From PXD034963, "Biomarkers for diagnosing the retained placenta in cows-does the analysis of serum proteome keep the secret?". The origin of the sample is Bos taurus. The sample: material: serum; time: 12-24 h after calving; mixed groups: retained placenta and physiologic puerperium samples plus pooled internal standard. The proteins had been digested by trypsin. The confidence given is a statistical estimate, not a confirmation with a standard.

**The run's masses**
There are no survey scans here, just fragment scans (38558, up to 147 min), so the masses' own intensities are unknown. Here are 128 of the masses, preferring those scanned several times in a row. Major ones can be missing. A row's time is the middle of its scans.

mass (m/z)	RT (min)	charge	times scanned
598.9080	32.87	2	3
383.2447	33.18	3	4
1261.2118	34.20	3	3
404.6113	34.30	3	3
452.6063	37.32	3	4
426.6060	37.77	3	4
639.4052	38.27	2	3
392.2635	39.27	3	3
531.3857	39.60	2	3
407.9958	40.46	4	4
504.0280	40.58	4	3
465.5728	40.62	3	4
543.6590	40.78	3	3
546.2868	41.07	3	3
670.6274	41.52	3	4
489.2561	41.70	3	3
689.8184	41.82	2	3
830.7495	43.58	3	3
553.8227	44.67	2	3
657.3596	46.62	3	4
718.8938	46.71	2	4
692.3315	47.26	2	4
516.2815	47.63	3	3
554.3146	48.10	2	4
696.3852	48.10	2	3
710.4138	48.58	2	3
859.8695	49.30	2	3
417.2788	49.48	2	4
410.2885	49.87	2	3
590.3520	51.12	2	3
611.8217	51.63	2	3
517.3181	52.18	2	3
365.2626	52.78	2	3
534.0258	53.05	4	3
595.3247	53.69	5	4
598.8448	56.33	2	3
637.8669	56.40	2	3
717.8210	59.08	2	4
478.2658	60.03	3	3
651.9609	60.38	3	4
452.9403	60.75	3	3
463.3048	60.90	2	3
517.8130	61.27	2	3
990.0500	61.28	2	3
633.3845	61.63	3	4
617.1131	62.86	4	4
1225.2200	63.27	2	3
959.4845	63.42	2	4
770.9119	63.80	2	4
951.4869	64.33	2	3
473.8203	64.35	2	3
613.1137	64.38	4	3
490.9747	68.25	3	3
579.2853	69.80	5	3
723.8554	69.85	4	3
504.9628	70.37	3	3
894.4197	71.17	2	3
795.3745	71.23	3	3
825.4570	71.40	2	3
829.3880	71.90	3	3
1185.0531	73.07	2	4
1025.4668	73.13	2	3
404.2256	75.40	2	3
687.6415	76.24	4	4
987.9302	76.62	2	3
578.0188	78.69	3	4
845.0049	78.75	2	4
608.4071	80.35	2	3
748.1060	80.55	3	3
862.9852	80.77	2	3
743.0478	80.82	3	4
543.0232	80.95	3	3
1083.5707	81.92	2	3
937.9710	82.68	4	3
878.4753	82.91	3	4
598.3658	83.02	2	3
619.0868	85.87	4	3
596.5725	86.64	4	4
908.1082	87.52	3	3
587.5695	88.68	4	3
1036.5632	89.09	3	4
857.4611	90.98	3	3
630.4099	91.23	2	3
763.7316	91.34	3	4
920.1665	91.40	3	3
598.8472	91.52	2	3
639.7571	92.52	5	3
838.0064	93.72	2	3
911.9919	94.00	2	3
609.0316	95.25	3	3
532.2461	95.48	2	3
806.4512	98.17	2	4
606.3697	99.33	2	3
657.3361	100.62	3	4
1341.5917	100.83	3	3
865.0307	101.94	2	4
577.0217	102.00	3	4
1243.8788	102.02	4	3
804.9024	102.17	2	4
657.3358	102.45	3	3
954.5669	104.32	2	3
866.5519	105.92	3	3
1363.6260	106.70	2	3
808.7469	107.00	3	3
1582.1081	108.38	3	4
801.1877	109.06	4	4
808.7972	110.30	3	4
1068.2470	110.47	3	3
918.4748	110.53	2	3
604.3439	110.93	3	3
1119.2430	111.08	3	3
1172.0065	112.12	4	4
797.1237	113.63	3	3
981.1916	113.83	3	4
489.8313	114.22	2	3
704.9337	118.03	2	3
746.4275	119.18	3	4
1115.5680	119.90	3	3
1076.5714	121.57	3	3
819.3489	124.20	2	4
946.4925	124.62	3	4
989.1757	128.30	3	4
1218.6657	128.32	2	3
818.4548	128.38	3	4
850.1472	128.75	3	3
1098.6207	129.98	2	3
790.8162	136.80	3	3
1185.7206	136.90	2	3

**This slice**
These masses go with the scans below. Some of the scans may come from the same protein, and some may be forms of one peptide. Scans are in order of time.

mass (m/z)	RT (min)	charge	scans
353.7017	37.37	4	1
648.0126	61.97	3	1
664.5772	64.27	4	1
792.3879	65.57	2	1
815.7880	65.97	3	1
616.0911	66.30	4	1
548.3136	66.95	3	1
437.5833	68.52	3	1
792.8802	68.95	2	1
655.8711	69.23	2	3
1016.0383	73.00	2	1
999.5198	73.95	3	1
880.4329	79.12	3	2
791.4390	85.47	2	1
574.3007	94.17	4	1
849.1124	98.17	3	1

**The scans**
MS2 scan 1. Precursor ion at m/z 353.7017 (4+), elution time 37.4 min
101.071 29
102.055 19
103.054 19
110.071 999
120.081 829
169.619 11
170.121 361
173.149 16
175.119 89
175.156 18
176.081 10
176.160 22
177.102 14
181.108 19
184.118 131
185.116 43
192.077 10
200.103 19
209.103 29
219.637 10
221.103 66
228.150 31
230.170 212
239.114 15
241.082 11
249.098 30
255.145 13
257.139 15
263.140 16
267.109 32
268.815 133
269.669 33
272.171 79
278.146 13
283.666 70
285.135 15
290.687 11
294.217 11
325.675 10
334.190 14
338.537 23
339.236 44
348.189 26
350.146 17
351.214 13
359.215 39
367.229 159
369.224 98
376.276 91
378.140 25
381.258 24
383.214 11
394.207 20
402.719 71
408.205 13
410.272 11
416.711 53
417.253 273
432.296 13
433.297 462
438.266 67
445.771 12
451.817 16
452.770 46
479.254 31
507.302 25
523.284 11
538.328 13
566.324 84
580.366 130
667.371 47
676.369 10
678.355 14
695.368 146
Putative peptide: (+229.16)-HAQEHFGK(+229.16)
Est. probability: 99%
Protein: Serotransferrin (TF, Q29443)
Matched peaks:
  101.07 immonium Q
  102.06 immonium E
  110.07 immonium H
  120.08 immonium F
  184.12 b1++
  200.10 internal AQ
  219.64 b2++
  230.17 intact tag
  239.11 internal EH-CO
  249.10 internal EH-H2O
  257.14 internal HF-CO
  267.11 internal EH
  278.15 b5+++
  283.67 b3++
  285.14 internal HF
  290.69 y3++
  339.24 a1
  348.19 b4++
  359.22 y4++
  367.23 b1
  376.28 y1
  408.21 b5-NH3++
  410.27 a2
  433.30 y2
  438.27 b2
  479.25 y6-NH3++
  523.28 y7++
  538.33 a3
  566.32 b3
  580.37 y3
  667.37 a4
  695.37 b4

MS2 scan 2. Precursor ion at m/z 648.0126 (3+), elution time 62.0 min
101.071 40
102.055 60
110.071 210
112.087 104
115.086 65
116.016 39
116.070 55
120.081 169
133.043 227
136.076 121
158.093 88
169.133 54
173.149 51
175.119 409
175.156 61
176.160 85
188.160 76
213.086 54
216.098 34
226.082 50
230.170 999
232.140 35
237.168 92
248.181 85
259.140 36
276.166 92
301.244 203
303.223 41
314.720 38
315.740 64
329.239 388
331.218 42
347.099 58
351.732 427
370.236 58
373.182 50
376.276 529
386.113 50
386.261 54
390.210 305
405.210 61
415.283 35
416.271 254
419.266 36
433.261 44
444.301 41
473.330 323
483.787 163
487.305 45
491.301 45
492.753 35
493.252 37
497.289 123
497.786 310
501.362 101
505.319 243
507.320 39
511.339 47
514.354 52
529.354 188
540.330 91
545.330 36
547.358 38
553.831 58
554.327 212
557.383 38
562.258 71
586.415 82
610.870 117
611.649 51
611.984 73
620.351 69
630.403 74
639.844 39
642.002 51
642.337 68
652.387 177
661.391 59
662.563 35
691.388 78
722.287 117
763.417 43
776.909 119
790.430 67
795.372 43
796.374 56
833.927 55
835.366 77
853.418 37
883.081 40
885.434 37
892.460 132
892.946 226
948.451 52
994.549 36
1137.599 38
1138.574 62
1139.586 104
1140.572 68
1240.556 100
Putative peptide: (+229.16)-K(+229.16)N(+0.98)YELLC(+57.02)GDNTR
Est. probability: 90%
Protein: Serotransferrin (TF, Q29443)
Matched peaks:
  102.06 immonium E
  112.09 immonium R-NH3
  133.04 immonium C(cam)
  136.08 immonium Y
  158.09 y1-NH3
  175.12 y1
  230.17 intact tag
  259.14 y2-NH3
  276.17 y2
  351.73 b2++
  373.18 y3-NH3
  390.21 y3
  433.26 b3++
  497.79 b4++
  545.33 b5-H2O++
  554.33 b5++
  562.26 y5
  610.87 b6++
  642.00 precursor-H2O+++
  642.34 precursor-NH3+++
  722.29 y6
  776.91 b9++
  833.93 b10++
  835.37 y7
  948.45 y8
  994.55 b4
  1240.56 y10

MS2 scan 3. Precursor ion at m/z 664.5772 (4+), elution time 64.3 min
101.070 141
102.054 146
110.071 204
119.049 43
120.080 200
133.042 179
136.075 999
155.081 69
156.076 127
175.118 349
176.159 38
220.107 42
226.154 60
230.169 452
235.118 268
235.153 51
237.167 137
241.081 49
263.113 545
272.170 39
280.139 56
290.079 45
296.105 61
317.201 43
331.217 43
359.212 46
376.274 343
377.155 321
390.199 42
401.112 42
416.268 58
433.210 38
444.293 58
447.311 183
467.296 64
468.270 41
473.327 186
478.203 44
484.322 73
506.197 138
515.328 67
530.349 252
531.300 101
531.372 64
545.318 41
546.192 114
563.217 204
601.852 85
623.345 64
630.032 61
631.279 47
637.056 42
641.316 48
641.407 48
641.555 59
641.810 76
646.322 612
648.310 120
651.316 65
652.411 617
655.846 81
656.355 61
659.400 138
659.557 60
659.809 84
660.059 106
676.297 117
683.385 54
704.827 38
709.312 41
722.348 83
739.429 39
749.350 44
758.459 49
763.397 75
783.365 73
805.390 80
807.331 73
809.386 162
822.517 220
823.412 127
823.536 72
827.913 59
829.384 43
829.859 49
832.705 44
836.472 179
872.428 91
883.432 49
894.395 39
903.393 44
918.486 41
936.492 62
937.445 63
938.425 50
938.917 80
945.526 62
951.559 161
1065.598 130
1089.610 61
Putative peptide: (+229.16)-SVDDYQEC(+57.02)YLAM(+15.99)VPSHAVVAR
Est. probability: 99%
Protein: Serotransferrin (TF, Q29443)
Matched peaks:
  101.07 immonium Q
  102.05 immonium E
  110.07 immonium H
  133.04 immonium C(cam)
  136.08 immonium Y
  175.12 y1
  230.17 intact tag
  317.20 b1
  416.27 b2
  444.29 y4
  468.27 y9++
  515.33 y5
  531.30 b3
  646.32 b4
  809.39 b5
  836.47 y8
  937.45 b6
  1089.61 y11-CH4SO

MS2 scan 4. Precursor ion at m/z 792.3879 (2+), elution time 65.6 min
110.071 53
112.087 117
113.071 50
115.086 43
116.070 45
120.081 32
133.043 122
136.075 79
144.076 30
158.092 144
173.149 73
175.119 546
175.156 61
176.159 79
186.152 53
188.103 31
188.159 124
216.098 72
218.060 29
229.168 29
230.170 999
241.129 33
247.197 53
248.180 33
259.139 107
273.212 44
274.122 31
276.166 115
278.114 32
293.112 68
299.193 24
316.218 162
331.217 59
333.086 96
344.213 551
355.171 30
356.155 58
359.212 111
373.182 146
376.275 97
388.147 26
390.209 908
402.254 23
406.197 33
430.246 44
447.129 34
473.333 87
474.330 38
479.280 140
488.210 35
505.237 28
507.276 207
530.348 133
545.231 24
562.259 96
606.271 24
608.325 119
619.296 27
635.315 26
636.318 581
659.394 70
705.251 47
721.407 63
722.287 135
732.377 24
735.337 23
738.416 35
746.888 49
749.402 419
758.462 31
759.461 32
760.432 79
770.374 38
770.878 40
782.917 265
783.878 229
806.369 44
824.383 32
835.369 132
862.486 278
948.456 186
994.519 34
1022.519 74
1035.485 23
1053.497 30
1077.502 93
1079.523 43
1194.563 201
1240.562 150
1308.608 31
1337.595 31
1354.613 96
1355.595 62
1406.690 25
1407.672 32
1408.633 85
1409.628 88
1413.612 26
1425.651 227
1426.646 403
Relative to scan 2, this peptide measures about 358.25 Da lighter. The peaks in common include that scan's y1, y2, y3, y5, y6, y7, y8 and y10.
Putative peptide: (+229.16)-NYELLC(+57.02)GDNTR
Est. probability: 99%
Protein: Serotransferrin (TF, Q29443)
Matched peaks:
  112.09 immonium R-NH3
  133.04 immonium C(cam)
  136.08 immonium Y
  158.09 y1-NH3
  175.12 y1
  188.10 internal NT-CO
  216.10 internal NT
  218.06 internal C(+57.02)G
  230.17 intact tag
  259.14 y2-NH3
  274.12 internal LC(+57.02)
  276.17 y2
  293.11 internal YE
  316.22 a1
  333.09 internal C(+57.02)GD
  344.21 b1
  373.18 y3-NH3
  388.15 internal GDNT
  390.21 y3
  406.20 internal YEL
  447.13 internal C(+57.02)GDN
  479.28 a2
  488.21 y4-NH3
  505.24 y4
  507.28 b2
  545.23 y5-NH3
  562.26 y5
  608.33 a3
  619.30 b3-NH3
  636.32 b3
  721.41 a4
  722.29 y6
  732.38 b4-NH3
  749.40 b4
  783.88 precursor-NH3++
  835.37 y7
  862.49 b5
  948.46 y8
  994.52 a6
  1022.52 b6
  1077.50 y9
  1194.56 b8
  1240.56 y10
  1308.61 b9

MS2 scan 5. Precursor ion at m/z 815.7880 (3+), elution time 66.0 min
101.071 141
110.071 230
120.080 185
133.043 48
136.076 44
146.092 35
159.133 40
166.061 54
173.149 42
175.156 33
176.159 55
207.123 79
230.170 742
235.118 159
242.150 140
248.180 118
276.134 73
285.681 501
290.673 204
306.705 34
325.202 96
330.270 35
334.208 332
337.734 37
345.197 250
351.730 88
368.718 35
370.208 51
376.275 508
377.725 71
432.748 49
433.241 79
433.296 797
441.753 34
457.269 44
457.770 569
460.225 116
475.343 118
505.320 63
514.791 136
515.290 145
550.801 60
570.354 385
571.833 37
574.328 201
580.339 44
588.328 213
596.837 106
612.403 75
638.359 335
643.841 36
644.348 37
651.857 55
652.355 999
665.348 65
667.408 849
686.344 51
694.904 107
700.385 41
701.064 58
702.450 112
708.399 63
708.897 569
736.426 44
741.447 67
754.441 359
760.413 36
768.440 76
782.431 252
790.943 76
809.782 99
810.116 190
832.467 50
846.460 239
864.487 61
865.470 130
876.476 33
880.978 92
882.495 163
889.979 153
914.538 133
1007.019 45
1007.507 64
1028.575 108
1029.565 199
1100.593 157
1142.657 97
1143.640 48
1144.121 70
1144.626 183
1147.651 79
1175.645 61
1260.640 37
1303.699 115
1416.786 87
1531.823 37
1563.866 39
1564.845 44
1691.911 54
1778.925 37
Putative peptide: (+229.16)-DK(+229.16)PDNFQLFQSPHGK(+229.16)
Est. probability: 99%
Protein: Serotransferrin (TF, Q29443)
Matched peaks:
  101.07 immonium Q
  110.07 immonium H
  120.08 immonium F
  207.12 internal PH-CO
  230.17 intact tag
  235.12 internal PH
  242.15 internal QL
  276.13 internal FQ
  285.68 y3++
  334.21 y4++
  345.20 b1
  351.73 b2++
  368.72 y5-H2O++
  376.28 y1
  377.73 y5++
  432.75 y6-H2O++
  433.24 y6-NH3++
  433.30 y2
  441.75 y6++
  457.77 b4++
  514.79 b5++
  515.29 y7++
  570.35 y3
  571.83 y8++
  588.33 b6++
  643.84 b7-NH3++
  644.35 b7-NH3++ M+1
  652.36 b7++
  667.41 y4
  700.39 b8-NH3++
  702.45 b2
  708.90 b8++
  736.43 y5-H2O
  754.44 y5
  782.43 b9++
  809.78 precursor-H2O+++
  810.12 precursor-NH3+++
  846.46 b10++
  864.49 y6-H2O
  865.47 y6-NH3
  880.98 b11-H2O++
  882.50 y6
  889.98 b11++
  914.54 b4
  1028.58 b5
  1029.57 y7
  1142.66 y8
  1147.65 a6
  1175.65 b6
  1303.70 b7
  1416.79 b8
  1531.82 y11
  1563.87 b9
  1691.91 b10

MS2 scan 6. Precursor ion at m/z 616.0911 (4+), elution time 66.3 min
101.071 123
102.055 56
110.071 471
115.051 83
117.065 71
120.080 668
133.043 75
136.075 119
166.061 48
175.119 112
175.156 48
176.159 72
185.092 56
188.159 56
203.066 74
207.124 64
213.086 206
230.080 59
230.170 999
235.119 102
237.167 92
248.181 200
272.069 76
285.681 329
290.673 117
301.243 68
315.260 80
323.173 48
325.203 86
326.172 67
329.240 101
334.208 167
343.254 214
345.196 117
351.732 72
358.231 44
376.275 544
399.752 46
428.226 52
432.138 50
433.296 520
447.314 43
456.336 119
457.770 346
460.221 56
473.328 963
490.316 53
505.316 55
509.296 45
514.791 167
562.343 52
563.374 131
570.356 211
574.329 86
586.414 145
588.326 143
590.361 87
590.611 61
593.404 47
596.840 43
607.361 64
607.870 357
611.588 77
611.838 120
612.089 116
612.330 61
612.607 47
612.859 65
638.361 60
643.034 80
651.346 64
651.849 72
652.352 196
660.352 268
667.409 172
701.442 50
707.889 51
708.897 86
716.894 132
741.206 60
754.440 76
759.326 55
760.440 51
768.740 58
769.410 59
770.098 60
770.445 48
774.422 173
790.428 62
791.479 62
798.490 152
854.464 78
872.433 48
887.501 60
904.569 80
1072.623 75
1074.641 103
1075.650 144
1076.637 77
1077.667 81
Putative peptide: unknown

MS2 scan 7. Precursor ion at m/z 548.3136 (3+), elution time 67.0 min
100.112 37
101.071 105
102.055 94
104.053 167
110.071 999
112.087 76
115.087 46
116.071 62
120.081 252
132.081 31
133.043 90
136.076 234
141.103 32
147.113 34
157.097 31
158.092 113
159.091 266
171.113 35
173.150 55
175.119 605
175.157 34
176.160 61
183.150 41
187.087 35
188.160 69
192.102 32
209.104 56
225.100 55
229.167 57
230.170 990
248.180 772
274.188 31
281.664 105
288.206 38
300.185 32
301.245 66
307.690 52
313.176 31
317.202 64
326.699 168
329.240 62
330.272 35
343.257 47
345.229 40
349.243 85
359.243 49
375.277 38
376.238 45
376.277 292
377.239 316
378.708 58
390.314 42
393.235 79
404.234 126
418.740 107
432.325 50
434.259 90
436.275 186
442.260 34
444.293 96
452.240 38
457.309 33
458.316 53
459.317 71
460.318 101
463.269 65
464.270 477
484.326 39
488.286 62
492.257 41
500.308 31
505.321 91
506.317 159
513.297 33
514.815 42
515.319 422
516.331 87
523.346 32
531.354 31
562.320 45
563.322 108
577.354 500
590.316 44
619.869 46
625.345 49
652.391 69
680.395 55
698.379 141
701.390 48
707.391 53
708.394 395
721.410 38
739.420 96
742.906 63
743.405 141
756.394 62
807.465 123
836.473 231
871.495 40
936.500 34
Relative to scan 3, this peptide measures about 1012.36 Da lighter. Shared peaks include scan 3's y1, y4 and y8.
Putative peptide: (+229.16)-YLAMVPSHAVVAR
Est. probability: 99%
Protein: Serotransferrin (TF, Q29443)
Matched peaks:
  104.05 immonium M
  110.07 immonium H
  112.09 immonium R-NH3
  136.08 immonium Y
  158.09 y1-NH3
  175.12 y1
  230.17 intact tag
  326.70 y6++
  393.24 b1
  418.74 y8++
  444.29 y4
  492.26 internal PSHAV
  506.32 b2
  577.35 b3
  652.39 y6
  708.39 b4
  721.41 y7-H2O
  739.42 y7
  807.47 b5
  836.47 y8

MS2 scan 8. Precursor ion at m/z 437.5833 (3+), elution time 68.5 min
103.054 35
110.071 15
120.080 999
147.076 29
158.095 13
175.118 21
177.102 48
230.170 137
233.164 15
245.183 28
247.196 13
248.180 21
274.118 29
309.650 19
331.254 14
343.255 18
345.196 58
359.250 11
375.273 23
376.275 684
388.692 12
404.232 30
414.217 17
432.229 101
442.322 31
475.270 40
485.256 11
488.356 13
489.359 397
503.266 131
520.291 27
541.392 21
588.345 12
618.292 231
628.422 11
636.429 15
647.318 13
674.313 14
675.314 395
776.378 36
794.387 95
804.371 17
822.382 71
Putative peptide: (+229.16)-DSADGFLK(+229.16)
Est. probability: 99%
Protein: Serotransferrin (TF, Q29443)
Matched peaks:
  120.08 immonium F
  230.17 intact tag
  245.18 y2++
  345.20 b1
  359.25 y1-NH3
  376.28 y1
  404.23 a2
  414.22 b2-H2O
  432.23 b2
  475.27 a3
  485.26 b3-H2O
  489.36 y2
  503.27 b3
  618.29 b4
  636.43 y3
  647.32 a5
  675.31 b5
  794.39 a6
  804.37 b6-H2O
  822.38 b6

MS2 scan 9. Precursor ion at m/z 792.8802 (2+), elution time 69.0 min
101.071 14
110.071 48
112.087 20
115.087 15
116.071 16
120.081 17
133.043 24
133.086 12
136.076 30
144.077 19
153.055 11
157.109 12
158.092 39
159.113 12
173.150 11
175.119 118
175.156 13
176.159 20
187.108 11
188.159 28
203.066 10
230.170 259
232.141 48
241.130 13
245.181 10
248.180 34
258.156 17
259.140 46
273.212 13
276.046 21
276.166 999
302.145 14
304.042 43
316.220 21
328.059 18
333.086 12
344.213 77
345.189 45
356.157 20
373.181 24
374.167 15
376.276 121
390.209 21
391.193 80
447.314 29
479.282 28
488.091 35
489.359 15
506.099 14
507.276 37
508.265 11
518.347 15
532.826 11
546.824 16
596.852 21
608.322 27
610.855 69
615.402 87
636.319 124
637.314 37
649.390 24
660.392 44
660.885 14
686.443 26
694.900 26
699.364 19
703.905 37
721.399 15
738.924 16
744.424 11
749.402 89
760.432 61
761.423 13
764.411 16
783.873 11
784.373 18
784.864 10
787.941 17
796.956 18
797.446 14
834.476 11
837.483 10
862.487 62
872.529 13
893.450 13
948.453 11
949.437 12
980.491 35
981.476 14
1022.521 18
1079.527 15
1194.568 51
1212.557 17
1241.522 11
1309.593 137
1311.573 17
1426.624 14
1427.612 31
Relative to scan 4, this peptide measures about 0.98 Da heavier. The peaks in common include scan 4's b2, b3, b4, b5, b6, b8, y1 and y2. Shifted by that mass: that scan's b9 to 1309.59, y3 to 391.19, y8 to 949.44.
Putative peptide: (+229.16)-NYELLC(+57.02)GDN(+0.98)TR
Est. probability: 99%
Protein: Serotransferrin (TF, Q29443)
Matched peaks:
  112.09 immonium R-NH3
  133.04 immonium C(cam)
  136.08 immonium Y
  157.11 y1-H2O
  158.09 y1-NH3
  175.12 y1
  230.17 intact tag
  258.16 y2-H2O
  259.14 y2-NH3
  276.17 y2
  316.22 a1
  333.09 internal C(+57.02)GD
  344.21 b1
  373.18 y3-H2O
  374.17 y3-NH3
  391.19 y3
  479.28 a2
  507.28 b2
  608.32 a3
  636.32 b3
  749.40 b4
  783.87 precursor-H2O++
  784.37 precursor-NH3++
  862.49 b5
  949.44 y8
  1022.52 b6
  1194.57 b8
  1309.59 b9

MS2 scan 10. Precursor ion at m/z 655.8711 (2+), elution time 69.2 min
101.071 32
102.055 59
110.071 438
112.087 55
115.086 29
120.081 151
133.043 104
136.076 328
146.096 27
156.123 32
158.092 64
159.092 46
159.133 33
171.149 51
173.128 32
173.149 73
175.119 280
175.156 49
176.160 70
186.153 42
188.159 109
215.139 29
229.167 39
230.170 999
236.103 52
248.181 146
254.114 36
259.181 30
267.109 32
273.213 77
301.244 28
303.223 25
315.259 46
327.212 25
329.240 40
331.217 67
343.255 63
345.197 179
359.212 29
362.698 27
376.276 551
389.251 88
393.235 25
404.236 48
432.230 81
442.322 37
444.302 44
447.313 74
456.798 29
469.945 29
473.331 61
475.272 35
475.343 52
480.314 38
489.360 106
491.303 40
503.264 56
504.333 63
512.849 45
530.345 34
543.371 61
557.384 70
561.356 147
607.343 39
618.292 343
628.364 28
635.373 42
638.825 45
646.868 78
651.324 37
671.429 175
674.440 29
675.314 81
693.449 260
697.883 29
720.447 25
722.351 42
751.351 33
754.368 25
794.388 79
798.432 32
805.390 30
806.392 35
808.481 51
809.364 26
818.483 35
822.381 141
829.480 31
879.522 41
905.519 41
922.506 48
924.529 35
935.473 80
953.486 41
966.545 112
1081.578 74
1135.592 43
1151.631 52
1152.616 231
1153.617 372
The same neutral mass as scan 8, in a different charge state. The peaks in common include scan 8's b1, b2, b3, b4, b5, b6, y1 and y2.
Putative peptide: (+229.16)-DSADGFLK(+229.16)
Est. probability: 99%
Protein: Serotransferrin (TF, Q29443)
Matched peaks:
  120.08 immonium F
  230.17 intact tag
  345.20 b1
  376.28 y1
  404.24 a2
  432.23 b2
  475.27 a3
  489.36 y2
  503.26 b3
  618.29 b4
  646.87 precursor-H2O++
  675.31 b5
  693.45 y4
  794.39 a6
  808.48 y5
  822.38 b6
  935.47 b7
  966.55 y7

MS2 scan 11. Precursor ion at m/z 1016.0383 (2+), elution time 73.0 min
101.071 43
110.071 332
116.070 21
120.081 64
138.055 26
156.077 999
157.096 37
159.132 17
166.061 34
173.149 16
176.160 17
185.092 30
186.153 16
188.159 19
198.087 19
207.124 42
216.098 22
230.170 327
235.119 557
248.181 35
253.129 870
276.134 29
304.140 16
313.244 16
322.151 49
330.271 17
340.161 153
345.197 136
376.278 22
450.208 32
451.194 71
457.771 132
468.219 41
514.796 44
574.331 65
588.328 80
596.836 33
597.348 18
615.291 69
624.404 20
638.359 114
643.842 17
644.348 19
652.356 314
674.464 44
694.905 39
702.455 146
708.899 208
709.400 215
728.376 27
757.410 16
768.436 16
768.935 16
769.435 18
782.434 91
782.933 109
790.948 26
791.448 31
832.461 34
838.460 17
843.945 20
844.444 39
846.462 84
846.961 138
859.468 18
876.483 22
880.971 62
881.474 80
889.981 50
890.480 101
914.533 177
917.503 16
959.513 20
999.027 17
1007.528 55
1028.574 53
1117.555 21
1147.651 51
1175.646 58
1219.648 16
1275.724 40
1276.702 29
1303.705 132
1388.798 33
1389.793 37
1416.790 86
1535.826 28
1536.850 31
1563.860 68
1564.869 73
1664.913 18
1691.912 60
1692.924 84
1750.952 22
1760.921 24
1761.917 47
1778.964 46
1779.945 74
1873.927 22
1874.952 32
Relative to scan 5, this peptide measures about 414.28 Da lighter. Recurring here: scan 5's b7++, b8, b8++, b9, b9++, b10, b10++ and b11++. Shifted by that mass: scan 5's y3 to 156.08 (y1 here), y4 to 253.13 (y2 here), y5 to 340.16 (y3 here), y6 to 468.22 (y4 here), y7 to 615.29 (y5 here).
Putative peptide: (+229.16)-DK(+229.16)PDNFQLFQSPH
Est. probability: 99%
Protein: Serotransferrin (TF, Q29443)
Matched peaks:
  101.07 immonium Q
  110.07 immonium H
  120.08 immonium F
  156.08 y1
  157.10 internal SP-CO
  185.09 internal SP
  198.09 internal QS-H2O
  216.10 internal QS
  230.17 intact tag
  235.12 y2-H2O
  253.13 y2
  276.13 internal FQ
  322.15 y3-H2O
  340.16 y3
  345.20 b1
  450.21 y4-H2O
  451.19 y4-NH3
  468.22 y4
  588.33 b6++
  615.29 y5
  643.84 b7-NH3++
  644.35 b7-NH3++ M+1
  652.36 b7++
  674.46 a2
  702.46 b2
  708.90 b8++
  709.40 b8++ M+1
  728.38 y6
  782.43 b9++
  782.93 b9++ M+1
  843.95 y12++
  844.44 y12++ M+1
  846.46 b10++
  846.96 b10++ M+1
  880.97 b11-H2O++
  881.47 b11-NH3++
  889.98 b11++
  890.48 b11++ M+1
  914.53 b4
  1007.53 precursor-NH3++
  1028.57 b5
  1117.56 y9
  1147.65 a6
  1175.65 b6
  1303.71 b7
  1388.80 a8
  1389.79 a8 M+1
  1416.79 b8
  1563.86 b9
  1564.87 b9 M+1
  1691.91 b10
  1692.92 b10 M+1
  1750.95 a11
  1760.92 b11-H2O
  1761.92 b11-NH3
  1778.96 b11

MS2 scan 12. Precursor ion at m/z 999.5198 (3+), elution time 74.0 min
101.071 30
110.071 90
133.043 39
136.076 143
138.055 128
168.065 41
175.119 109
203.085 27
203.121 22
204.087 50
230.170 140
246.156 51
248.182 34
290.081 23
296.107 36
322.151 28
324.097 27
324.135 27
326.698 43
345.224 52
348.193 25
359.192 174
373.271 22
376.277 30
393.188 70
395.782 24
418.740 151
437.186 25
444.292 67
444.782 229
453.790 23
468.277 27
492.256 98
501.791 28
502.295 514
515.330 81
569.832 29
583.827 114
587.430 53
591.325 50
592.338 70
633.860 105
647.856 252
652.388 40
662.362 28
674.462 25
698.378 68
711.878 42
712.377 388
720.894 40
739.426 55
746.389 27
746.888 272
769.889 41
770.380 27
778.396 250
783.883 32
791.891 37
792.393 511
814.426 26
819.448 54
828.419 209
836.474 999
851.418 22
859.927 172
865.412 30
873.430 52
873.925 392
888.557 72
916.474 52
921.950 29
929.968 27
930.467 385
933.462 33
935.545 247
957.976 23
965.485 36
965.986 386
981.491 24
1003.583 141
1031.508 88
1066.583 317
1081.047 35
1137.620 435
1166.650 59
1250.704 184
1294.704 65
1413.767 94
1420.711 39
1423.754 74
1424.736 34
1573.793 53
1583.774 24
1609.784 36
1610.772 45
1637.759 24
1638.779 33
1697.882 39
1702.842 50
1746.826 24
Compared with scan 7, this peptide measures about 1353.62 Da heavier. The peaks in common include that scan's y1, y4, y6, y6++, y7, y8 and y8++. Shifted by that mass: that scan's b1 to 1746.83 (b10 here).
Putative peptide: (+229.16)-K(+229.16)SVDDYQEC(+57.02)YLAMVPSHAVVAR
Est. probability: 99%
Protein: Serotransferrin (TF, Q29443)
Matched peaks:
  101.07 immonium Q
  110.07 immonium H
  133.04 immonium C(cam)
  136.08 immonium Y
  175.12 y1
  203.09 internal AM
  230.17 intact tag
  246.16 y2
  290.08 internal EC(+57.02)
  322.15 internal PSH
  326.70 y6++
  345.22 y3
  348.19 internal YLA
  393.19 internal PSHA
  418.74 y8++
  437.19 internal C(+57.02)YL
  444.29 y4
  444.78 b4++
  468.28 y9++
  492.26 internal PSHAV
  502.30 b5++
  515.33 y5
  583.83 b6++
  587.43 b1
  591.33 internal PSHAVV
  647.86 b7++
  652.39 y6
  674.46 b2
  698.38 y13-H2O++
  712.38 b8++
  739.43 y7
  778.40 y14-H2O++
  783.88 b9-NH3++
  792.39 b9++
  819.45 y8-NH3
  836.47 y8
  865.41 b10-NH3++
  873.93 b10++
  888.56 b4
  921.95 b11-NH3++
  930.47 b11++
  935.55 y9
  965.99 b12++
  1003.58 b5
  1031.51 b13++
  1066.58 y10
  1081.05 b14++
  1137.62 y11
  1166.65 b6
  1250.70 y12
  1294.70 b7
  1413.77 y13
  1423.75 b8
  1573.79 y14
  1583.77 b9
  1702.84 y15
  1746.83 b10

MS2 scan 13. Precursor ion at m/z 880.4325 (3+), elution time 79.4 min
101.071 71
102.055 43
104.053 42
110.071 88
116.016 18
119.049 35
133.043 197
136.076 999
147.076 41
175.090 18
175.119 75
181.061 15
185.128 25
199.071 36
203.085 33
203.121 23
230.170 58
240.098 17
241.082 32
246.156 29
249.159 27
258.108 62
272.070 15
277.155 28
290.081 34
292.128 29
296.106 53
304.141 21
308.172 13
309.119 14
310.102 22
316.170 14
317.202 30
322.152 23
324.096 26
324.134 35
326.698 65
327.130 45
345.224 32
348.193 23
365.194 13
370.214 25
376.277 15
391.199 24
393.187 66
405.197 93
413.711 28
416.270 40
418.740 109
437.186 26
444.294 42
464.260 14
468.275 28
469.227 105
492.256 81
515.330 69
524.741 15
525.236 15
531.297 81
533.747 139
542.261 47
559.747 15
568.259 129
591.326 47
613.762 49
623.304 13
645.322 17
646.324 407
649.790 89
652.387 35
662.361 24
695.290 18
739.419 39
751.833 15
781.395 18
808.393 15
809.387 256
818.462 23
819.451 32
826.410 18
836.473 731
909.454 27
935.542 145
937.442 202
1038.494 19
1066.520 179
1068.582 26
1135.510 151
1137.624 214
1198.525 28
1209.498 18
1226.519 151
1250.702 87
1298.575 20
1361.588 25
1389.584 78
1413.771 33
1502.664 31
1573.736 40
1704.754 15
Relative to scan 3, this peptide measures about 16.00 Da lighter. Shared peaks include scan 3's b4, b5, b6, y1, y4, y5, y8 and y9++.
Putative peptide: (+229.16)-SVDDYQEC(+57.02)YLAMVPSHAVVAR
Est. probability: 99%
Protein: Serotransferrin (TF, Q29443)
Matched peaks:
  101.07 immonium Q
  102.06 immonium E
  104.05 immonium M
  110.07 immonium H
  133.04 immonium C(cam)
  136.08 immonium Y
  175.09 internal AM-CO
  175.12 y1
  185.13 internal LA
  203.09 internal AM
  230.17 intact tag
  240.10 internal QE-H2O
  246.16 y2
  249.16 internal YL-CO
  258.11 internal QE
  272.07 internal EC(+57.02)-H2O
  277.16 internal YL
  290.08 internal EC(+57.02)
  292.13 internal YQ
  304.14 internal PSH-H2O
  308.17 internal HAV
  316.17 internal LAM
  317.20 b1
  322.15 internal PSH
  326.70 y6++
  345.22 y3
  348.19 internal YLA
  370.21 y7++
  393.19 internal PSHA
  416.27 b2
  418.74 y8++
  437.19 internal C(+57.02)YL
  444.29 y4
  468.28 y9++
  492.26 internal PSHAV
  515.33 y5
  531.30 b3
  591.33 internal PSHAVV
  646.32 b4
  652.39 y6
  739.42 y7
  781.40 a5
  809.39 b5
  818.46 y8-H2O
  819.45 y8-NH3
  836.47 y8
  909.45 a6
  935.54 y9
  937.44 b6
  1137.62 y11
  1198.53 a8
  1209.50 b8-NH3
  1226.52 b8
  1250.70 y12
  1361.59 a9
  1389.58 b9
  1413.77 y13
  1502.66 b10
  1704.75 b12

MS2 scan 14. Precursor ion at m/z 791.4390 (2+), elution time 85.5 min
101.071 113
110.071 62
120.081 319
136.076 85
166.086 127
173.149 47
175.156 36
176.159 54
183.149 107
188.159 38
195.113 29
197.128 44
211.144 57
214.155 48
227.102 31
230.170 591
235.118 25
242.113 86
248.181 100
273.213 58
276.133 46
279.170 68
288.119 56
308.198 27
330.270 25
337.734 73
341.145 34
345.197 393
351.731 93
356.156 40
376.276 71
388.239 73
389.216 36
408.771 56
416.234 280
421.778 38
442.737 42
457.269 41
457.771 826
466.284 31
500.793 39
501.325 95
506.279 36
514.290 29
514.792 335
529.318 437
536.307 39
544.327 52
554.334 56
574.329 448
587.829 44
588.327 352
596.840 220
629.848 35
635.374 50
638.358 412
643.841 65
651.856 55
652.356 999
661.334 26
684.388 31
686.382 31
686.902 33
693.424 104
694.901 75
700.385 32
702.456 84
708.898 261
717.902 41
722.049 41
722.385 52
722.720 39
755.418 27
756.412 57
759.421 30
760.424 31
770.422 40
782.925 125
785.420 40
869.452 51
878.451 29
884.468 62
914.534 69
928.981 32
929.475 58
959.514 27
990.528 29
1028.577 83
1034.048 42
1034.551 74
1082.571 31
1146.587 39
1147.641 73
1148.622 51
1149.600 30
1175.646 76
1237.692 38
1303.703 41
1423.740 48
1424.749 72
Compared with scan 11, this peptide measures about 449.20 Da lighter. The peaks in common include scan 11's b2, b4, b5, b6, b6++, b7, b7++ and b8++. Shifted by that mass: that scan's y5 to 166.09 (y1 here), y6 to 279.17 (y2 here).
Putative peptide: (+229.16)-DK(+229.16)PDNFQLF
Est. probability: 99%
Protein: Serotransferrin (TF, Q29443)
Matched peaks:
  101.07 immonium Q
  120.08 immonium F
  166.09 y1
  230.17 intact tag
  276.13 internal FQ
  279.17 y2
  345.20 b1
  389.22 y3-H2O
  457.77 b4++
  506.28 b5-NH3++
  514.79 b5++
  588.33 b6++
  643.84 b7-NH3++
  652.36 b7++
  684.39 internal K(+229.16)PDN
  700.39 b8-NH3++
  702.46 b2
  708.90 b8++
  782.93 precursor-NH3++
  914.53 b4
  1028.58 b5
  1175.65 b6
  1303.70 b7

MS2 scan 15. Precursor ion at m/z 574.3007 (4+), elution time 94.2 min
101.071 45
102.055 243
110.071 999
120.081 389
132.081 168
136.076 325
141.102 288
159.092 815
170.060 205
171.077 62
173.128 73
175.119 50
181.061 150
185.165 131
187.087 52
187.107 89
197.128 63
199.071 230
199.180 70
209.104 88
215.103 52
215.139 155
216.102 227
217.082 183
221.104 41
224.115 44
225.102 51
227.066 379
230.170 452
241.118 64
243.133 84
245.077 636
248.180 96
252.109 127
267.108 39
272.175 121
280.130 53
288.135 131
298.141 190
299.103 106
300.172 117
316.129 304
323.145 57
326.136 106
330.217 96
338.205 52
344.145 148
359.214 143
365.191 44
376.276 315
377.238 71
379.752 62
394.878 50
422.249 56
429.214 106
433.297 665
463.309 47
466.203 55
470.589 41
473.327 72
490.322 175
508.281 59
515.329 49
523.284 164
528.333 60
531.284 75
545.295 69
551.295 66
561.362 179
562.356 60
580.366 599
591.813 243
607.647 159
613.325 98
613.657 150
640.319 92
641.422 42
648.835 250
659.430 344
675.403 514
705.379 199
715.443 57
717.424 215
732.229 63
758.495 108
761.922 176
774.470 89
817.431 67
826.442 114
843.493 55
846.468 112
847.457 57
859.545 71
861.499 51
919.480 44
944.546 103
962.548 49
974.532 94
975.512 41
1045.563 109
Compared with scan 1, this peptide measures about 882.40 Da heavier. Shared peaks include that scan's y1, y2, y3, y4++ and y7++.
Putative peptide: EDVIWELLNHAQEHFGK(+229.16)
Est. probability: 99%
Protein: Serotransferrin (TF, Q29443)
Matched peaks:
  101.07 immonium Q
  102.06 a1
  110.07 immonium H
  120.08 immonium F
  159.09 immonium W
  187.11 internal DV-CO
  209.10 internal HA
  215.10 internal DV
  215.14 internal EL-CO
  217.08 a2
  224.12 internal NH-CO
  227.07 b2-H2O
  230.17 intact tag
  243.13 internal EL
  245.08 b2
  252.11 internal NH
  267.11 internal EH
  272.18 internal IW-CO
  288.14 internal WE-CO
  300.17 internal IW
  316.13 internal WE
  323.15 internal NHA
  326.14 b3-H2O
  344.15 b3
  359.21 y4++
  365.19 internal LNH
  376.28 y1
  394.88 y8+++
  429.21 internal IWE
  433.30 y2
  466.20 internal HAQE
  470.59 y10+++
  508.28 y11+++
  523.28 y7++
  551.30 y12+++
  562.36 y3-H2O
  580.37 y3
  591.81 y8++
  613.33 y13+++
  613.66 y13+++ M+1
  648.84 y9++
  705.38 y10++
  717.42 y4
  761.92 y11++
  817.43 y12-H2O++
  826.44 y12++
  846.47 y5
  919.48 y13++
  974.53 y6
  1045.56 y7

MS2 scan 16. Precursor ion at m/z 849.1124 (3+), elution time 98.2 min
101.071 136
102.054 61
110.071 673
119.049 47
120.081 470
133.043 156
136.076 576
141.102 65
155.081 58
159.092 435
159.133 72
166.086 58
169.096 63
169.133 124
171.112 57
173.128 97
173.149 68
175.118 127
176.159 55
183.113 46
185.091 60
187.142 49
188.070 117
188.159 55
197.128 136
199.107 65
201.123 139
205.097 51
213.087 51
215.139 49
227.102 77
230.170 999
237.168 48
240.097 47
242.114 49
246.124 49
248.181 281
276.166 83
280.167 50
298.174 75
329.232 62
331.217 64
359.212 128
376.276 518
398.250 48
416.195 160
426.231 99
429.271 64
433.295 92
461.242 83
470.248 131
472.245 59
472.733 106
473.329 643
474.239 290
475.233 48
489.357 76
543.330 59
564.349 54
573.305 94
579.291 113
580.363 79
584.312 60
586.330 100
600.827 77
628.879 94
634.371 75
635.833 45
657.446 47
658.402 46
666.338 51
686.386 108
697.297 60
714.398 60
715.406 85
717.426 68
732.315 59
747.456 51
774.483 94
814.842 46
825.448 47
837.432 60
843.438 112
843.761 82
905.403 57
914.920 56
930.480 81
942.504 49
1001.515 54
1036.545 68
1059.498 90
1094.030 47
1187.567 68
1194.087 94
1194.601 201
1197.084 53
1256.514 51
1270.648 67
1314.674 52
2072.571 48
Compared with scan 15, this peptide measures about 251.14 Da heavier. Recurring here: that scan's y1, y2, y3 and y4.
Putative peptide: (+229.16)-EDVIWELLNHAQEHFGK(+229.16), carrying a sodium ion in place of a proton (+21.982 Da) at an undetermined site
Est. probability: 90%
Protein: Serotransferrin (TF, Q29443)
Matched peaks:
  101.07 immonium Q
  102.05 immonium E
  110.07 immonium H
  120.08 immonium F
  159.09 immonium W
  230.17 intact tag
  331.22 a1
  359.21 b1
  376.28 y1
  433.30 y2
  474.24 b2
  573.31 b3
  580.36 y3
  686.39 b4
  717.43 y4
  837.43 y12++
  843.44 precursor-NH3+++
  930.48 y13++
  1001.52 b6
  1036.55 y15++
  1187.57 y8-NH3

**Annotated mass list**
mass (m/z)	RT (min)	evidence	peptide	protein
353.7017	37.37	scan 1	(+229.16)-HAQEHFGK(+229.16)	TF
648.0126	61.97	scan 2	(+229.16)-K(+229.16)N(+0.98)YELLC(+57.02)GDNTR	TF
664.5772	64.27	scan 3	(+229.16)-SVDDYQEC(+57.02)YLAM(+15.99)VPSHAVVAR	TF
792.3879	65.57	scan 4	(+229.16)-NYELLC(+57.02)GDNTR	TF
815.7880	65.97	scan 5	(+229.16)-DK(+229.16)PDNFQLFQSPHGK(+229.16)	TF
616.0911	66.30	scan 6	unassigned	-
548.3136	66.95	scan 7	(+229.16)-YLAMVPSHAVVAR	TF
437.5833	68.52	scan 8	(+229.16)-DSADGFLK(+229.16)	TF
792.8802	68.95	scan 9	(+229.16)-NYELLC(+57.02)GDN(+0.98)TR	TF
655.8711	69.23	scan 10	(+229.16)-DSADGFLK(+229.16)	TF
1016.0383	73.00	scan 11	(+229.16)-DK(+229.16)PDNFQLFQSPH	TF
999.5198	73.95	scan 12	(+229.16)-K(+229.16)SVDDYQEC(+57.02)YLAMVPSHAVVAR	TF
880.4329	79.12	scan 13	(+229.16)-SVDDYQEC(+57.02)YLAMVPSHAVVAR	TF
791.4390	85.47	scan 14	(+229.16)-DK(+229.16)PDNFQLF	TF
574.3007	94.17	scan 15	EDVIWELLNHAQEHFGK(+229.16)	TF
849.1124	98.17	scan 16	(+229.16)-EDVIWELLNHAQEHFGK(+229.16) with a sodium ion in place of a proton (+21.982 Da) (unlocalised)	TF

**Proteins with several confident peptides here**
- Scans 1, 2, 3, 4, 5, 7, 8, 9, 10, 11, 12, 13, 14, 15 and 16: 11 peptides of Serotransferrin (TF, Q29443). These scans cover residues 244-277, 283-314 and 320-327 of its 704 residues.